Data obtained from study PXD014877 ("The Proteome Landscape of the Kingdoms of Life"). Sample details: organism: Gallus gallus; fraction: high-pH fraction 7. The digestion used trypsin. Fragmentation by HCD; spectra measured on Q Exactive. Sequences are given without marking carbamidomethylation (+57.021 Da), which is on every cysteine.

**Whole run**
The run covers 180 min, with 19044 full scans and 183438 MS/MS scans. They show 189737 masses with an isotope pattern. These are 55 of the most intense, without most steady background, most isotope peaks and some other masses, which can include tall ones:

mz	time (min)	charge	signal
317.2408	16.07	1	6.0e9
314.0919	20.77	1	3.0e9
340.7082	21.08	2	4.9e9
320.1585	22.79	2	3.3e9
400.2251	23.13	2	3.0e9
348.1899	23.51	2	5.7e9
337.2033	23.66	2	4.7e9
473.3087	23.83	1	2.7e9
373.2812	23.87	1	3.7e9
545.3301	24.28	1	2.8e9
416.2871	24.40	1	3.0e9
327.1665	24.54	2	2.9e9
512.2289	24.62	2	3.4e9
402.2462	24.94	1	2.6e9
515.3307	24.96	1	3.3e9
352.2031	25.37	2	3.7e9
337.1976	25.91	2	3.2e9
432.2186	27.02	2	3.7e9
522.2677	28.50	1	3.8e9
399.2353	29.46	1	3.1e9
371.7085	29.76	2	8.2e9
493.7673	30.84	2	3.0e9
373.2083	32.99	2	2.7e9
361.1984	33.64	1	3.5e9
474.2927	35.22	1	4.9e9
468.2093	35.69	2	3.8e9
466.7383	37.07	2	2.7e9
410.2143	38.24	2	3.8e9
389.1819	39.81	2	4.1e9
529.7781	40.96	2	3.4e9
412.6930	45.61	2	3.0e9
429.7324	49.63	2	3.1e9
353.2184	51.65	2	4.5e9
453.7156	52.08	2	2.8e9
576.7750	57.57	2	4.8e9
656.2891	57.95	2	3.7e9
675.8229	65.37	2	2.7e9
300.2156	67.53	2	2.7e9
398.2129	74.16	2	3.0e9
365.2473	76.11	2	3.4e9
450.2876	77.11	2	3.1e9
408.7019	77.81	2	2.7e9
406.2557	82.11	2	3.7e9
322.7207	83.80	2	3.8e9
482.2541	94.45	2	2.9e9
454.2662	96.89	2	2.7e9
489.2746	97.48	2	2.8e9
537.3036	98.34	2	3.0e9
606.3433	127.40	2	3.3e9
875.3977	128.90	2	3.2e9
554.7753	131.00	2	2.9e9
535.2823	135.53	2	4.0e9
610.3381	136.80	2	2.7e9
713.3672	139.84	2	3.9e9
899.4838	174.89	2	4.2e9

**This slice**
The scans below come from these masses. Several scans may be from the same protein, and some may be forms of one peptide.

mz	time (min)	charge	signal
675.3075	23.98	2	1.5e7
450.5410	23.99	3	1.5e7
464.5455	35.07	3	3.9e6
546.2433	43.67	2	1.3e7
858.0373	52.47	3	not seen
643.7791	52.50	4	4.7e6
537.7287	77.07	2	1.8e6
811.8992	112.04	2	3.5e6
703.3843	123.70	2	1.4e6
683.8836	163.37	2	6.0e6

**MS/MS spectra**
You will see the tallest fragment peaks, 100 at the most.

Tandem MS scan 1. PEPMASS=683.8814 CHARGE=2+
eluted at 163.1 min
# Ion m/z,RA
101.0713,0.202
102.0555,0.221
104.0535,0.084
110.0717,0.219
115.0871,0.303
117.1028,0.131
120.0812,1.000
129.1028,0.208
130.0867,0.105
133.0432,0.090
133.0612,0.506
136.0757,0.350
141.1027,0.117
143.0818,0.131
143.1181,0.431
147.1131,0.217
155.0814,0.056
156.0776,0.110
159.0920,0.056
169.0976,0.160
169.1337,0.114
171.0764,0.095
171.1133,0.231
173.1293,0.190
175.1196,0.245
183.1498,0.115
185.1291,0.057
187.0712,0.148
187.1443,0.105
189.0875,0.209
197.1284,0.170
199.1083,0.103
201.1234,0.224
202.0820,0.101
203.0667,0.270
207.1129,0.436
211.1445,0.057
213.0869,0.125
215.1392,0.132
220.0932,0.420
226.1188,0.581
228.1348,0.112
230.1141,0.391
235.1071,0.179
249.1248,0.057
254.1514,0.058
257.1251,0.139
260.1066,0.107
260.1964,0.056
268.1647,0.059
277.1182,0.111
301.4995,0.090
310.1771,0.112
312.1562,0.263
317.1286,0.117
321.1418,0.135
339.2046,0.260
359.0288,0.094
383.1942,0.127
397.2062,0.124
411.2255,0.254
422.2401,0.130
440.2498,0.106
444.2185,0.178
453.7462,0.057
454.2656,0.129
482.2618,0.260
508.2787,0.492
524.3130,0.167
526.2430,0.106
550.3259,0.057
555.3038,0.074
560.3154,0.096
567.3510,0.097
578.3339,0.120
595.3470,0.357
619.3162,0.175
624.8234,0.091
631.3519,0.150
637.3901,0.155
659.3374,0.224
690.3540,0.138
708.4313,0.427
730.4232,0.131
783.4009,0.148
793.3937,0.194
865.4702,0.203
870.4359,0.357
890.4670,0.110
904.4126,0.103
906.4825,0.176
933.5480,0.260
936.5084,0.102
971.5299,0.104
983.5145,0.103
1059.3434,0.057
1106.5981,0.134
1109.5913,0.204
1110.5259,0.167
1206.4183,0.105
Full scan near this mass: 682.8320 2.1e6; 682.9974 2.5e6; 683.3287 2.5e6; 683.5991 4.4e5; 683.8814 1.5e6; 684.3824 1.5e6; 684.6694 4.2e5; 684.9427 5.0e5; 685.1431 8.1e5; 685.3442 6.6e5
Fragment assignments: 101.0713 imm. Q, 133.0612 y1, 141.1027 a2, 169.0976 b2, 202.0820 y2-18, 203.0667 y2-17, 220.0932 y2, 268.1647 b3, 321.1418 y3, 383.1942 b4, 454.2656 a5, 482.2618 b5, 567.3510 a6, 595.3470 b6, 659.3374 y6, 708.4313 b7, 933.5480 b9
Likeliest peptide: APVDVILPQITSN
Conf.: 0.99
Source protein: Telomere-associated protein RIF1 (RIF1, E1C2U2)

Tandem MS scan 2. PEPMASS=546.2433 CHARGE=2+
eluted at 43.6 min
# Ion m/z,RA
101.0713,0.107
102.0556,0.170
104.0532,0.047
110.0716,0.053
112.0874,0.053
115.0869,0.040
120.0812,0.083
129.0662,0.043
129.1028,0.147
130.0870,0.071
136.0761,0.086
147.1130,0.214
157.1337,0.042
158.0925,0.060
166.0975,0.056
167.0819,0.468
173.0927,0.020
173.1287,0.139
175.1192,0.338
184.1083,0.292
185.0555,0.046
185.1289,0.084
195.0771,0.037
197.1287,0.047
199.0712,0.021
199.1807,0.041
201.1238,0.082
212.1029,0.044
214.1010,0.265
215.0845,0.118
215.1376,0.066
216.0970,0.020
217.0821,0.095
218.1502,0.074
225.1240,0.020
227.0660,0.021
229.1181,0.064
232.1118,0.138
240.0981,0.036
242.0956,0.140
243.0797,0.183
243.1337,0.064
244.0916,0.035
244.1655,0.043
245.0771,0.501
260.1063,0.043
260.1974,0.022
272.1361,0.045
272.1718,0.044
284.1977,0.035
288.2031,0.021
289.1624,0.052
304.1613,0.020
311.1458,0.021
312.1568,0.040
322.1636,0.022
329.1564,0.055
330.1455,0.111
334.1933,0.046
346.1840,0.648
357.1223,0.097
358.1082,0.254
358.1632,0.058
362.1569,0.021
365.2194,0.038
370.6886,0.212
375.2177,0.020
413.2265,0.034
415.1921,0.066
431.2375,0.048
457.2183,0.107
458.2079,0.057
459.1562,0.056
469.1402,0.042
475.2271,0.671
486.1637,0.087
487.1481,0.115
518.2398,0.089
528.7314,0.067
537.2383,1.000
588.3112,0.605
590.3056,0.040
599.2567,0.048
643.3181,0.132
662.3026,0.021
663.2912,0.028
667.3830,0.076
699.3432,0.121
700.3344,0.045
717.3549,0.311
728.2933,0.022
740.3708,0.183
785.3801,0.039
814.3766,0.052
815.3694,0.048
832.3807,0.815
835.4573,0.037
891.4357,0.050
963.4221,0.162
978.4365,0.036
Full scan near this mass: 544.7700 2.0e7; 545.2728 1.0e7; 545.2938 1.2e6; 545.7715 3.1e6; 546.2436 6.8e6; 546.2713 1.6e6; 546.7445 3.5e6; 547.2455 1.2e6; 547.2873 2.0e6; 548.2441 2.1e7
Fragment assignments: 101.0713 a1, 102.0556 imm. E, 104.0532 imm. M, 112.0874 imm. R-17, 158.0925 y1-17, 175.1192 y1, 215.1376 EL-28 internal, 217.0821 DE-28 internal, 225.1240 EL-18 internal, 227.0660 DE-18 internal, 232.1118 a2, 242.0956 b2-18, 243.0797 b2-17, 243.1337 EL internal, 245.0771 DE internal, 260.1063 b2, 272.1361 y2-17, 289.1624 y2, 329.1564 y3-17, 346.1840 y3, 357.1223 b3-18, 358.1082 b3-17, 358.1632 DEL internal, 457.2183 y4-18, 475.2271 y4, 486.1637 b4-18, 487.1481 b4-17, 537.2383 prec-18(2+), 588.3112 y5, 599.2567 b5-18, 699.3432 y6-18, 700.3344 y6-17, 717.3549 y6, 728.2933 b6-18, 814.3766 y7-18, 832.3807 y7, 963.4221 y8
Likeliest peptide: QMDELEGNR
Conf.: 0.99
Source protein: Telomere-associated protein RIF1 (RIF1, E1C2U2)

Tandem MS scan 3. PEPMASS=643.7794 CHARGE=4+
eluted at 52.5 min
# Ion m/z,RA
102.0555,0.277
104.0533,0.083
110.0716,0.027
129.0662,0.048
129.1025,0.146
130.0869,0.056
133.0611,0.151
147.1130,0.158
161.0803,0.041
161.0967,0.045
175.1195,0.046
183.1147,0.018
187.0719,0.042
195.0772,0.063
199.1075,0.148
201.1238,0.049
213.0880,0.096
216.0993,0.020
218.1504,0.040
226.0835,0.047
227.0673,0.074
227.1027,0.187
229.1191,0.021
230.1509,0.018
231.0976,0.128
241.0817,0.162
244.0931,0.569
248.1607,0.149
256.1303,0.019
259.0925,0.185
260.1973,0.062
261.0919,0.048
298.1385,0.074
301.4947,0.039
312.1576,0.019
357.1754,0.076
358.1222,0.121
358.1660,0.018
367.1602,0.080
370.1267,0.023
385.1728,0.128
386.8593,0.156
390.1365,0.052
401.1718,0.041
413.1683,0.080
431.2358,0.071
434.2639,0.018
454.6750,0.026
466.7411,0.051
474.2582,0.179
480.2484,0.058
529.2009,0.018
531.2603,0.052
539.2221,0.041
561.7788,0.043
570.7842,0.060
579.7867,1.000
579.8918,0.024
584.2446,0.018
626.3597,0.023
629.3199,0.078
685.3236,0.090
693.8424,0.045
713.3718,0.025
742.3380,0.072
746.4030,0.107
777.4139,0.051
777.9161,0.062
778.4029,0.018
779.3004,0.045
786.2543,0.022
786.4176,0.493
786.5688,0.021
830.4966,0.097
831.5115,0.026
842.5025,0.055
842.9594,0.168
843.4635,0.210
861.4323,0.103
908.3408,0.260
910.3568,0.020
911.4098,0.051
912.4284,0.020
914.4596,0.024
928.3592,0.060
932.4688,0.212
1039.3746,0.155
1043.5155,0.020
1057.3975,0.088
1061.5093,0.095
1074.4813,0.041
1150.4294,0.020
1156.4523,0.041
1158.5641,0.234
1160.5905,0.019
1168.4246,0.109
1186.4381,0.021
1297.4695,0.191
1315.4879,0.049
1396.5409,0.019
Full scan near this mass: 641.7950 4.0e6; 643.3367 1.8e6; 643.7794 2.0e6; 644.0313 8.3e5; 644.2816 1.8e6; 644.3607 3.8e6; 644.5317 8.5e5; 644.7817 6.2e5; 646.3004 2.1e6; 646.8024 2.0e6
Fragment assignments: 102.0555 a1, 104.0533 imm. M, 110.0716 imm. H, 129.1025 y1-18, 130.0869 y1-17, 147.1130 y1, 187.0719 GE internal, 199.1075 PE-28 internal, 216.0993 SQ internal, 227.1027 PE internal, 229.1191 y4-17(2+), 230.1509 y2-18, 231.0976 a2, 241.0817 b2-18, 244.0931 ADG internal, 248.1607 y2, 259.0925 b2, 261.0919 EM internal, 298.1385 PEA internal, 370.1267 b3-18, 386.8593 y11(3+), 390.1365 EME internal, 413.1683 PEAD internal, 454.6750 b8-18(2+), 466.7411 y9(2+), 474.2582 y4, 529.2009 b9(2+), 531.2603 y10(2+), 570.7842 y11-18(2+), 579.7867 y11(2+), 629.3199 y12(2+), 685.3236 y13-17(2+), 693.8424 y13(2+), 746.4030 y7, 779.3004 b7-18, 861.4323 y8, 908.3408 b8-18, 914.4596 y9-18, 932.4688 y9, 1039.3746 b9-18, 1057.3975 b9, 1061.5093 y10, 1158.5641 y11, 1168.4246 b10-18, 1186.4381 b10, 1297.4695 b11-18, 1315.4879 b11, 1396.5409 b12-18
Likeliest peptide: EEESQHGEMEEVPEADGSKPETK
Conf.: 0.99
Source protein: Telomere-associated protein RIF1 (RIF1, E1C2U2)

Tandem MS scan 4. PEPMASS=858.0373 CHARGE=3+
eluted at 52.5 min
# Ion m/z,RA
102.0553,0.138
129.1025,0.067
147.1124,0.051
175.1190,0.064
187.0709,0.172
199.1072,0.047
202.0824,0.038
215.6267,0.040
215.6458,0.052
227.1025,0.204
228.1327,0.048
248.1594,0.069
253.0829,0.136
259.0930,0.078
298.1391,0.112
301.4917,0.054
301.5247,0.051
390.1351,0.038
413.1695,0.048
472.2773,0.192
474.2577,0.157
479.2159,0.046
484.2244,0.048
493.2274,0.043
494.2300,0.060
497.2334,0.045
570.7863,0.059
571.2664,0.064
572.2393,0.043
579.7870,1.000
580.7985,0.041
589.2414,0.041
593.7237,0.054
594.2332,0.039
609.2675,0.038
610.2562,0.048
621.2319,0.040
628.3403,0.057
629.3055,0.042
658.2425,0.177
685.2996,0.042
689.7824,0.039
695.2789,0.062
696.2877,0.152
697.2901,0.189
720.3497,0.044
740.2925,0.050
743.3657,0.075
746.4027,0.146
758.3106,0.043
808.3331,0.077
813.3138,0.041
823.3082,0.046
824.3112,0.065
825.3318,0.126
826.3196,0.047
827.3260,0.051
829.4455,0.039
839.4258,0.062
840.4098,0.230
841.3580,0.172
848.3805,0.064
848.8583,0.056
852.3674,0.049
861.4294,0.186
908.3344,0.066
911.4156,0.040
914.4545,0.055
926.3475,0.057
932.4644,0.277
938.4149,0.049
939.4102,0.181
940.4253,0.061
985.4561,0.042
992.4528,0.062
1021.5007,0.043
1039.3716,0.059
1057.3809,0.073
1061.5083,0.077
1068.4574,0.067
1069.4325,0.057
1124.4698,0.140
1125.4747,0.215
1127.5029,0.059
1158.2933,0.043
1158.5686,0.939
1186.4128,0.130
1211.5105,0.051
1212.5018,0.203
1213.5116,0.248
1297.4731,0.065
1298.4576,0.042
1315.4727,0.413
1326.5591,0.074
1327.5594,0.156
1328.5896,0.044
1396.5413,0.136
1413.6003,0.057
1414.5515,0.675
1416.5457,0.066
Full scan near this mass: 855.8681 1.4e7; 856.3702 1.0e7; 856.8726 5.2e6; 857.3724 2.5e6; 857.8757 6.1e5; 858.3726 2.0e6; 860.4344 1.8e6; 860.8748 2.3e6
The same neutral mass as scan 3, in a different charge state and at about the same time. Recurring here: scan 3's y2, y4, y7, y8, y9, y10, y11 and y11(2+).
Fragment assignments: 102.0553 a1, 129.1025 y1-18, 147.1124 y1, 187.0709 GE internal, 199.1072 PE-28 internal, 227.1025 PE internal, 248.1594 y2, 259.0930 b2, 298.1391 PEA internal, 390.1351 EME internal, 413.1695 PEAD internal, 474.2577 y4, 570.7863 y11-18(2+), 571.2664 y11-17(2+), 579.7870 y11(2+), 593.7237 b10(2+), 658.2425 b11(2+), 740.2925 b6, 746.4027 y7, 852.3674 prec-17(3+), 861.4294 y8, 908.3344 b8-18, 914.4545 y9-18, 926.3475 b8, 932.4644 y9, 985.4561 y18(2+), 1039.3716 b9-18, 1057.3809 b9, 1061.5083 y10, 1158.5686 y11, 1186.4128 b10, 1213.5116 b22(2+), 1297.4731 b11-18, 1298.4576 b11-17, 1315.4727 b11, 1396.5413 b12-18, 1414.5515 b12
Likeliest peptide: EEESQHGEMEEVPEADGSKPETK
Conf.: 0.99
Source protein: Telomere-associated protein RIF1 (RIF1, E1C2U2)

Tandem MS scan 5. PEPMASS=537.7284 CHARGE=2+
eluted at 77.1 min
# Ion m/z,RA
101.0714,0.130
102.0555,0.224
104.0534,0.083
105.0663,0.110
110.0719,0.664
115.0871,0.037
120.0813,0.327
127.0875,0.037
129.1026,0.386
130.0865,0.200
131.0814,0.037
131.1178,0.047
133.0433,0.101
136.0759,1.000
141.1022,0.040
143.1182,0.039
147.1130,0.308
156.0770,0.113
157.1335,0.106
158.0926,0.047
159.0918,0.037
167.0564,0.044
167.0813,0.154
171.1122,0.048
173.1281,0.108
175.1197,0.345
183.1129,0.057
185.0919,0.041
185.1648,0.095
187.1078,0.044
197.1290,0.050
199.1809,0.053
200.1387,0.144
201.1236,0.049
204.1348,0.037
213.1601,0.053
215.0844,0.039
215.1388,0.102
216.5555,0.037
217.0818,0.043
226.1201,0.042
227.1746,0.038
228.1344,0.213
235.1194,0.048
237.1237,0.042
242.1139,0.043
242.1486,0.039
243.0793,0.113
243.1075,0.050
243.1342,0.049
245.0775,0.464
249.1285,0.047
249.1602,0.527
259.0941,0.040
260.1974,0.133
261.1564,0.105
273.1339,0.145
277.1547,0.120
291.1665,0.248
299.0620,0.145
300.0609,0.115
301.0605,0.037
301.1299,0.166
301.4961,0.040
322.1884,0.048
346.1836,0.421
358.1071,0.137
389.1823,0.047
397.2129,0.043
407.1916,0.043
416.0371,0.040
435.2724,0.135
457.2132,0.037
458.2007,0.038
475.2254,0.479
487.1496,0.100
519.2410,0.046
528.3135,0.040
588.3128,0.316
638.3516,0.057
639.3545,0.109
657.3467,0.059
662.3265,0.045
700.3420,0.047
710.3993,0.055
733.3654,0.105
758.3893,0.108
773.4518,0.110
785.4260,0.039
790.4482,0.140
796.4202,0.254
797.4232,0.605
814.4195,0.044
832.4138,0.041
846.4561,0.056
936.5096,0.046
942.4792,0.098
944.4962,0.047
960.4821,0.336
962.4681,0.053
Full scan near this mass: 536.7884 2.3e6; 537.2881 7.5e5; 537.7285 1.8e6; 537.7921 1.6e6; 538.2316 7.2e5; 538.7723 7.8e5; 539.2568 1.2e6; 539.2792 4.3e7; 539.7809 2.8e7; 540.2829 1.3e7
Compared with scan 2, the neutral mass is about 17.03 Da lighter. Recurring here: that scan's y1, y3, y4 and y5. Moved by the same mass: that scan's b2 to 243.0793.
Fragment assignments: 101.0714 imm. Q, 102.0555 imm. E, 104.0534 imm. M, 158.0926 y1-17, 175.1197 y1, 215.0844 a2, 243.0793 b2, 346.1836 y3, 358.1071 b3, 457.2132 y4-18, 458.2007 y4-17, 475.2254 y4, 487.1496 b4, 588.3128 y5
Likeliest peptide: [Gln->pyro-Glu]-QMDELEGNR
Conf.: 0.99
Source protein: Telomere-associated protein RIF1 (RIF1, E1C2U2)

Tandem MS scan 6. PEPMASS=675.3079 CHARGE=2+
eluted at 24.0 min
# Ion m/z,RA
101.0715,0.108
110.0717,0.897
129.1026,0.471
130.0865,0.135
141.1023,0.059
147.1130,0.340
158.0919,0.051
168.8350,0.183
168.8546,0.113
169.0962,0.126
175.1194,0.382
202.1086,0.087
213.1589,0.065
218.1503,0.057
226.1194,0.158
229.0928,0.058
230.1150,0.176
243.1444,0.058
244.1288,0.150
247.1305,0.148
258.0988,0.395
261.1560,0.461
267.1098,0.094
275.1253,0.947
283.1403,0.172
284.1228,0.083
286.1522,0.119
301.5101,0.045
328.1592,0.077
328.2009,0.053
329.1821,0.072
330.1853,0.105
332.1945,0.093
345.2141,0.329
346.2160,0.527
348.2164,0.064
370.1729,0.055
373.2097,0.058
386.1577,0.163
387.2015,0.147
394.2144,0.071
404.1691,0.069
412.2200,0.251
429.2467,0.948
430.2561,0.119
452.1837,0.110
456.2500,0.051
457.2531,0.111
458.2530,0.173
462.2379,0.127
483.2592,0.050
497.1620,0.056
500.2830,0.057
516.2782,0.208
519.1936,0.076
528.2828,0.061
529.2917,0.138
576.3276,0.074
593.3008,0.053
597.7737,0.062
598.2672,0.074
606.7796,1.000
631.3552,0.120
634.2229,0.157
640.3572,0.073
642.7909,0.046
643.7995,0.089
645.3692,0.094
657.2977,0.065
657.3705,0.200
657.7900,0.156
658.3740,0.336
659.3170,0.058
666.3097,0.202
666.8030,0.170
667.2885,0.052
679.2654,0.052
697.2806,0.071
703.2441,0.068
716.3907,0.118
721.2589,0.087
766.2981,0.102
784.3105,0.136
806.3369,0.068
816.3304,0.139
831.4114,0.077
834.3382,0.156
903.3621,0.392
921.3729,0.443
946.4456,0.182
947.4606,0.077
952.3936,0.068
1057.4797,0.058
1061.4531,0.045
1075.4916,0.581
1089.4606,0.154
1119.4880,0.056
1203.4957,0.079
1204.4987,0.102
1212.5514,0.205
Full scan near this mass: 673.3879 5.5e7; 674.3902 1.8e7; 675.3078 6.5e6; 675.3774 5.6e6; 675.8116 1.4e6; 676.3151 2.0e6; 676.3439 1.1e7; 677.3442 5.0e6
Fragment assignments: 110.0717 imm. H, 129.1026 y1-18, 130.0865 y1-17, 141.1023 PA-28 internal, 147.1130 y1, 169.0962 PA internal, 243.1444 y2-18, 244.1288 y2-17, 247.1305 a2, 261.1560 y2, 267.1098 HE internal, 275.1253 b2, 283.1403 PAN internal, 332.1945 y3, 370.1729 SPAN internal, 386.1577 b3-18, 404.1691 b3, 412.2200 y4-17, 429.2467 y4, 452.1837 b8-18(2+), 497.1620 HEDD internal, 516.2782 y5, 519.1936 b4, 597.7737 y11-18(2+), 598.2672 y11-17(2+), 606.7796 y11(2+), 634.2229 b5, 666.3097 prec-18(2+), 703.2441 b6-18, 716.3907 y7, 721.2589 b6, 816.3304 b7-18, 834.3382 b7, 903.3621 b8-18, 921.3729 b8, 946.4456 y9, 1057.4797 y10-18, 1075.4916 y10, 1089.4606 b10, 1203.4957 b11, 1204.4987 b11 M+1, 1212.5514 y11
Likeliest peptide: HHEDDSLSPANK
Conf.: 0.99
Source protein: Telomere-associated protein RIF1 (RIF1, E1C2U2)

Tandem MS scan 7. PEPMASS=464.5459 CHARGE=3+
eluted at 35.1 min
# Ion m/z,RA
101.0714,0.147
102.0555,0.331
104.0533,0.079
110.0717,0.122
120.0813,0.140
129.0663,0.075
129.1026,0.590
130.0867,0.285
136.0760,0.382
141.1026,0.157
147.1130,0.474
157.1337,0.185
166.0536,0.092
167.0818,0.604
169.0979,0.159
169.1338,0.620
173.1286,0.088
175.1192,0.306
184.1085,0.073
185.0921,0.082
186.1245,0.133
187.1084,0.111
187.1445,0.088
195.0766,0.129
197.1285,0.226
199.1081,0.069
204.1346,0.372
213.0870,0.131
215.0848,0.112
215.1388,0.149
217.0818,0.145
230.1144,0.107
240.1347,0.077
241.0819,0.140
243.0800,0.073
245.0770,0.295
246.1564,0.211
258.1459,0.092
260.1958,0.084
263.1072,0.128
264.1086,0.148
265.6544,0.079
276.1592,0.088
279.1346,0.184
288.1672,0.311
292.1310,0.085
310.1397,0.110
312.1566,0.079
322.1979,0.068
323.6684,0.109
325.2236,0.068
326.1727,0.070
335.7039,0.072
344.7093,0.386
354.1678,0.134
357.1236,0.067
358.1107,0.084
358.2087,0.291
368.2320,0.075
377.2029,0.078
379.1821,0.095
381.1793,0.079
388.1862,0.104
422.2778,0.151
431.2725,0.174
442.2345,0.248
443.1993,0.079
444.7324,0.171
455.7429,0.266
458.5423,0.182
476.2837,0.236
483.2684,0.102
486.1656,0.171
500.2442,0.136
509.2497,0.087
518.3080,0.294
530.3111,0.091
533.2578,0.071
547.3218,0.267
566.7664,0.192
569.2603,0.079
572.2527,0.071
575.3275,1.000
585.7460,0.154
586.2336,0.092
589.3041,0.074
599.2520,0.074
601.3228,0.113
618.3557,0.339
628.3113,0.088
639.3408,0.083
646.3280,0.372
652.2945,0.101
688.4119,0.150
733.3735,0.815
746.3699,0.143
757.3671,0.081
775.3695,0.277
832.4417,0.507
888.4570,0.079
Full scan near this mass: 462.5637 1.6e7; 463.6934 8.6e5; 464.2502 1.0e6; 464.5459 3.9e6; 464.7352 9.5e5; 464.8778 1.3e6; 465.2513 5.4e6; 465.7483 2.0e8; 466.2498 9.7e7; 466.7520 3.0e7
Relative to scan 2, this peptide measures about 300.14 Da heavier. Moved by the same mass: scan 2's y2 to 589.3041 (y5 here), y3 to 646.3280 (y6 here), y4 to 775.3695 (y7 here), y5 to 888.4570 (y8 here).
Fragment assignments: 101.0714 a1, 102.0555 imm. E, 104.0533 imm. M, 129.1026 y1-18, 130.0867 y1-17, 147.1130 y1, 186.1245 y2-18, 187.1084 y2-17, 204.1346 y2, 243.0800 b2-17, 323.6684 y6(2+), 357.1236 b3-18, 358.1107 b3-17, 379.1821 y7-18(2+), 388.1862 y7(2+), 443.1993 GNRD internal, 444.7324 y8(2+), 458.5423 prec-18(3+), 486.1656 b4-18, 500.2442 y9-18(2+), 509.2497 y9(2+), 566.7664 y10(2+), 585.7460 b10-18(2+), 586.2336 b10-17(2+), 589.3041 y5, 599.2520 b5-18, 628.3113 y6-18, 646.3280 y6, 757.3671 y7-18, 775.3695 y7, 888.4570 y8
Likeliest peptide: QMDELEGNRDGK
Conf.: 0.99
Source protein: Telomere-associated protein RIF1 (RIF1, E1C2U2)

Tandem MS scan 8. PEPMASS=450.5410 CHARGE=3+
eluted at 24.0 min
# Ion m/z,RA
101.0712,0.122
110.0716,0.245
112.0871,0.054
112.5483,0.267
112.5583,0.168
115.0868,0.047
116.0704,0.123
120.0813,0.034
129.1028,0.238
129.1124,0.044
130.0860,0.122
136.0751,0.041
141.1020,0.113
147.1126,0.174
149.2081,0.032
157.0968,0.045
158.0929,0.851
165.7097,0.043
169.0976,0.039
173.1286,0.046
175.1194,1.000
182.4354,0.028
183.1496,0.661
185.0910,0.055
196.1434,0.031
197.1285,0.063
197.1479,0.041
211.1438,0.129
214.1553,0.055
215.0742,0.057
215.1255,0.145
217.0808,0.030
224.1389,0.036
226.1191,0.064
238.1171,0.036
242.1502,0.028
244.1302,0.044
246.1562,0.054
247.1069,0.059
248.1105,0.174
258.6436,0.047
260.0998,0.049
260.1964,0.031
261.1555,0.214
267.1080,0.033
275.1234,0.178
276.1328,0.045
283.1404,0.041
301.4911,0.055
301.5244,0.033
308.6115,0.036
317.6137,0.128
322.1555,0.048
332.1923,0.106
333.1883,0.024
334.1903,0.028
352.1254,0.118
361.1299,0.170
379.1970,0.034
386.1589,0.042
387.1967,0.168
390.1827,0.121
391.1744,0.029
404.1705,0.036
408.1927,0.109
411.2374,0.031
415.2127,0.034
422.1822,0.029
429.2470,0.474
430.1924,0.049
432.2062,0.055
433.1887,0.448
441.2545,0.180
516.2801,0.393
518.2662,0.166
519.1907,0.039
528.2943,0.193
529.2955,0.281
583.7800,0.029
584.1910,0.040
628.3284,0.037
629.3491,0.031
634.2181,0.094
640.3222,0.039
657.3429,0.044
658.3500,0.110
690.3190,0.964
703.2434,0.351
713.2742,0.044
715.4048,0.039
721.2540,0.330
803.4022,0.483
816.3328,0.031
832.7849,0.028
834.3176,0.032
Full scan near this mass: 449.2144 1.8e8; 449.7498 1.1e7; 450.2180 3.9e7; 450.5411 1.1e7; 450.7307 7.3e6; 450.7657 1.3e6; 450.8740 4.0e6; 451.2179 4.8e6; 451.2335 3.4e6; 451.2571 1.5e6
Same neutral mass as scan 6, at another charge and at about the same time. The peaks in common include scan 6's b4, b5, b6, y1, y2, y3, y4 and y5.
Fragment assignments: 110.0716 imm. H, 129.1028 y1-18, 130.0860 y1-17, 147.1126 y1, 215.1255 y4(2+), 244.1302 y2-17, 258.6436 y5(2+), 260.0998 b4(2+), 261.1555 y2, 275.1234 b2, 283.1404 PAN internal, 308.6115 b5-18(2+), 317.6137 b5(2+), 332.1923 y3, 352.1254 b6-18(2+), 361.1299 b6(2+), 386.1589 b3-18, 404.1705 b3, 411.2374 y4-18, 429.2470 y4, 516.2801 y5, 519.1907 b4, 629.3491 y6, 634.2181 b5, 703.2434 b6-18, 721.2540 b6, 816.3328 b7-18
Likeliest peptide: HHEDDSLSPANK
Conf.: 0.99
Source protein: Telomere-associated protein RIF1 (RIF1, E1C2U2)

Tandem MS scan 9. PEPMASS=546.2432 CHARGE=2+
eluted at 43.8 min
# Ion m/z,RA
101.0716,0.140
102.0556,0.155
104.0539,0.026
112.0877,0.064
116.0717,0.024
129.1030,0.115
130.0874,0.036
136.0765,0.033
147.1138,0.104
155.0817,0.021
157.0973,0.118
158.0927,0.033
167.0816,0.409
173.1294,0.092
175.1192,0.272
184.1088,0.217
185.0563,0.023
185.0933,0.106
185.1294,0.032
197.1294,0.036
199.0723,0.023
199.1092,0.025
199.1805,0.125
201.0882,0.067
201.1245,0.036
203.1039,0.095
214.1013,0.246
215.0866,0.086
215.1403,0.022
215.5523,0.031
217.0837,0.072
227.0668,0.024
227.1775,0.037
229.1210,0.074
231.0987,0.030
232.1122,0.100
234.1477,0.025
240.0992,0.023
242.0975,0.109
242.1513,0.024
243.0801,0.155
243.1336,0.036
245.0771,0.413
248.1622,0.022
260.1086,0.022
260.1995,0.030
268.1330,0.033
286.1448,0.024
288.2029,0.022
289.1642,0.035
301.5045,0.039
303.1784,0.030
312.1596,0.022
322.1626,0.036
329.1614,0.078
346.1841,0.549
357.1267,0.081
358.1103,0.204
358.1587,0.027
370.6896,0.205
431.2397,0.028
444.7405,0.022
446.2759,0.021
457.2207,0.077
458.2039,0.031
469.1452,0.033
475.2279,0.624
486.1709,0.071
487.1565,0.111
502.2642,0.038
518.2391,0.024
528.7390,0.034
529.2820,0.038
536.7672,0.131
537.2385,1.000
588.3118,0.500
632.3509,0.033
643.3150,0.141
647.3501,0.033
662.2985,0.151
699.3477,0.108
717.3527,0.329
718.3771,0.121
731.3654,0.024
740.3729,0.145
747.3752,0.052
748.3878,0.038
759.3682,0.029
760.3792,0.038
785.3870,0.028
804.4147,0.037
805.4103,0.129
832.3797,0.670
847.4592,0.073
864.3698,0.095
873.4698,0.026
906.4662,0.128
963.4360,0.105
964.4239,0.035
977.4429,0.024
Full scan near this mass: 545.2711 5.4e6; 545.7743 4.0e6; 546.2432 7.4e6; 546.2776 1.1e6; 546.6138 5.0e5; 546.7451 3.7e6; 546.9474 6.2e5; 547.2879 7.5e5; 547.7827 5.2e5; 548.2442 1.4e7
Same precursor as scan 2 and at about the same time. The peaks in common include scan 2's y1, y2, y3, y4, y5, y6, y7 and y8.
Fragment assignments: 101.0716 a1, 102.0556 imm. E, 104.0539 imm. M, 112.0877 imm. R-17, 158.0927 y1-17, 175.1192 y1, 215.1403 EL-28 internal, 217.0837 DE-28 internal, 227.0668 DE-18 internal, 232.1122 a2, 242.0975 b2-18, 243.0801 b2-17, 243.1336 EL internal, 245.0771 DE internal, 260.1086 b2, 286.1448 y5-17(2+), 289.1642 y2, 329.1614 y3-17, 346.1841 y3, 357.1267 b3-18, 358.1103 b3-17, 457.2207 y4-18, 458.2039 y4-17, 475.2279 y4, 486.1709 b4-18, 487.1565 b4-17, 537.2385 prec-18(2+), 588.3118 y5, 699.3477 y6-18, 717.3527 y6, 832.3797 y7, 963.4360 y8
Likeliest peptide: QMDELEGNR
Conf.: 0.99
Source protein: Telomere-associated protein RIF1 (RIF1, E1C2U2)

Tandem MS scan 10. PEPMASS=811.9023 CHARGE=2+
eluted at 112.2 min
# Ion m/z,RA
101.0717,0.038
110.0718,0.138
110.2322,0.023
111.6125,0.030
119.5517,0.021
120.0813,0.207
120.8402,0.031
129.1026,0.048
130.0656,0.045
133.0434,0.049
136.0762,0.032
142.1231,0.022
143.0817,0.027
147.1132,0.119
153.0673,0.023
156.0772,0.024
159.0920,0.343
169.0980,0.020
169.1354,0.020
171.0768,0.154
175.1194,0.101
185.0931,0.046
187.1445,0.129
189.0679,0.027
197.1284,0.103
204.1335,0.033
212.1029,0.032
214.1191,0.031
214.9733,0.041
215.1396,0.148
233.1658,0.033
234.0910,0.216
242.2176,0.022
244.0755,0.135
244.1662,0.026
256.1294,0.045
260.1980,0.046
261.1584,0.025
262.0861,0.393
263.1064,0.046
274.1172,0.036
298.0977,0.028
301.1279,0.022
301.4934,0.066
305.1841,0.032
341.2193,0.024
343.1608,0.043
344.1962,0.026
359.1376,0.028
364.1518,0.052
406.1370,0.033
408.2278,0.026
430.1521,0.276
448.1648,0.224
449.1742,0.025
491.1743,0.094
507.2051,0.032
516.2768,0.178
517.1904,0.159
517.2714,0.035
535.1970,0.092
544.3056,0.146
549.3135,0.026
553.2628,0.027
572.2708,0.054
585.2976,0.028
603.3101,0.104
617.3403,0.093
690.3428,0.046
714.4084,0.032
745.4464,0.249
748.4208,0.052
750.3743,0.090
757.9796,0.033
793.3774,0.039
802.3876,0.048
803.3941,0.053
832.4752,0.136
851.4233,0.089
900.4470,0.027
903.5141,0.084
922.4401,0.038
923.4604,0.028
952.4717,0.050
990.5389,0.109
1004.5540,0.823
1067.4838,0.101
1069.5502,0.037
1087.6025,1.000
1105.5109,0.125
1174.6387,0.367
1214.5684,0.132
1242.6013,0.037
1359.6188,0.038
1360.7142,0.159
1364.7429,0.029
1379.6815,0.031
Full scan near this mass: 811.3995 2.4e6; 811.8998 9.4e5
Fragment assignments: 129.1026 y1-18, 133.0434 a1, 147.1132 y1, 159.0920 imm. W, 185.0931 SP internal, 234.0910 a2, 244.0755 b2-18, 256.1294 PSA internal, 260.1980 y2, 262.0861 b2, 274.1172 WS internal, 343.1608 SPSA internal, 408.2278 y8-17(2+), 430.1521 b3-18, 448.1648 b3, 507.2051 a4, 517.1904 b4-18, 535.1970 b4, 544.3056 y11(2+), 745.4464 y7, 802.3876 prec-18(2+), 832.4752 y8, 903.5141 y9, 990.5389 y10, 1087.6025 y11, 1174.6387 y12, 1360.7142 y13
Likeliest peptide: CTWSPSASPSTSILK picked at isotope +1
Conf.: 0.99
Source protein: Telomere-associated protein RIF1 (RIF1, E1C2U2)

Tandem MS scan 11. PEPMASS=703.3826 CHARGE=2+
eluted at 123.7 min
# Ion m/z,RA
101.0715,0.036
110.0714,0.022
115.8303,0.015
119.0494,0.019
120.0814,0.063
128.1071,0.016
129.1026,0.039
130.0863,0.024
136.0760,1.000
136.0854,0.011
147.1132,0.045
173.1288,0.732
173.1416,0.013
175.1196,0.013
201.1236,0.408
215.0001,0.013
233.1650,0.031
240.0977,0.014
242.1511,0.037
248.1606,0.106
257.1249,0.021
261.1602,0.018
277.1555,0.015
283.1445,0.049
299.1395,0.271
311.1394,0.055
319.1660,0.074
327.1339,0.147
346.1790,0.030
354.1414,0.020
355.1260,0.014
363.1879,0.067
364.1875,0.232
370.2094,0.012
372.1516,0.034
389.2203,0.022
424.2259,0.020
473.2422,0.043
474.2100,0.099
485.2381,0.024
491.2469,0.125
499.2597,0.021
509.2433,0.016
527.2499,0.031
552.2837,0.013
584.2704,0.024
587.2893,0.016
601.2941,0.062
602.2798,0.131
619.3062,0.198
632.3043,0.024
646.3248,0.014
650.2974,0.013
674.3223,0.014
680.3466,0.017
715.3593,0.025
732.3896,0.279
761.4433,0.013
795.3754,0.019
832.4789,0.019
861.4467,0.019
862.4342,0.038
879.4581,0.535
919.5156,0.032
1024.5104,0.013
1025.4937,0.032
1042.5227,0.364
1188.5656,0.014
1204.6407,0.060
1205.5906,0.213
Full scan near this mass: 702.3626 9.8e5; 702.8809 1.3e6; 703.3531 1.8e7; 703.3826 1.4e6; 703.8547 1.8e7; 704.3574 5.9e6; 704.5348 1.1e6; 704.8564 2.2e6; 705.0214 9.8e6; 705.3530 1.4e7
Fragment assignments: 129.1026 y1-18, 130.0863 y1-17, 147.1132 y1, 173.1288 a2, 201.1236 b2, 761.4433 y7, 832.4789 y8, 919.5156 y9, 1204.6407 y12
Likeliest peptide: TVGDLSALTASEIK picked at isotope +1
Conf.: 0.60
Next best: other, 0.40
Source protein: Telomere-associated protein RIF1 (RIF1, E1C2U2), if the peptide is right

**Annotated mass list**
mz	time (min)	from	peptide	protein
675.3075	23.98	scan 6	HHEDDSLSPANK	RIF1
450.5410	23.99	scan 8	HHEDDSLSPANK	RIF1
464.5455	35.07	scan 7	QMDELEGNRDGK	RIF1
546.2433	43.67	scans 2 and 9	QMDELEGNR	RIF1
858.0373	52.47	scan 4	EEESQHGEMEEVPEADGSKPETK	RIF1
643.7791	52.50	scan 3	EEESQHGEMEEVPEADGSKPETK	RIF1
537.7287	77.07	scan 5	[Gln->pyro-Glu]-QMDELEGNR	RIF1
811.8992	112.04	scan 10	CTWSPSASPSTSILK picked at isotope +1	RIF1
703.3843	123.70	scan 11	TVGDLSALTASEIK picked at isotope +1 (uncertain)	RIF1, if the peptide is right
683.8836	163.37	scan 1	APVDVILPQITSN	RIF1

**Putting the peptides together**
- Scans 1, 2, 3, 4, 5, 6, 7, 8, 9 and 10: 6 peptides of Telomere-associated protein RIF1 (RIF1, E1C2U2). These scans cover residues 1917-1951, 2024-2038, 2044-2055 and 2152-2164 of its 2326 residues. Scan 11 may belong here too.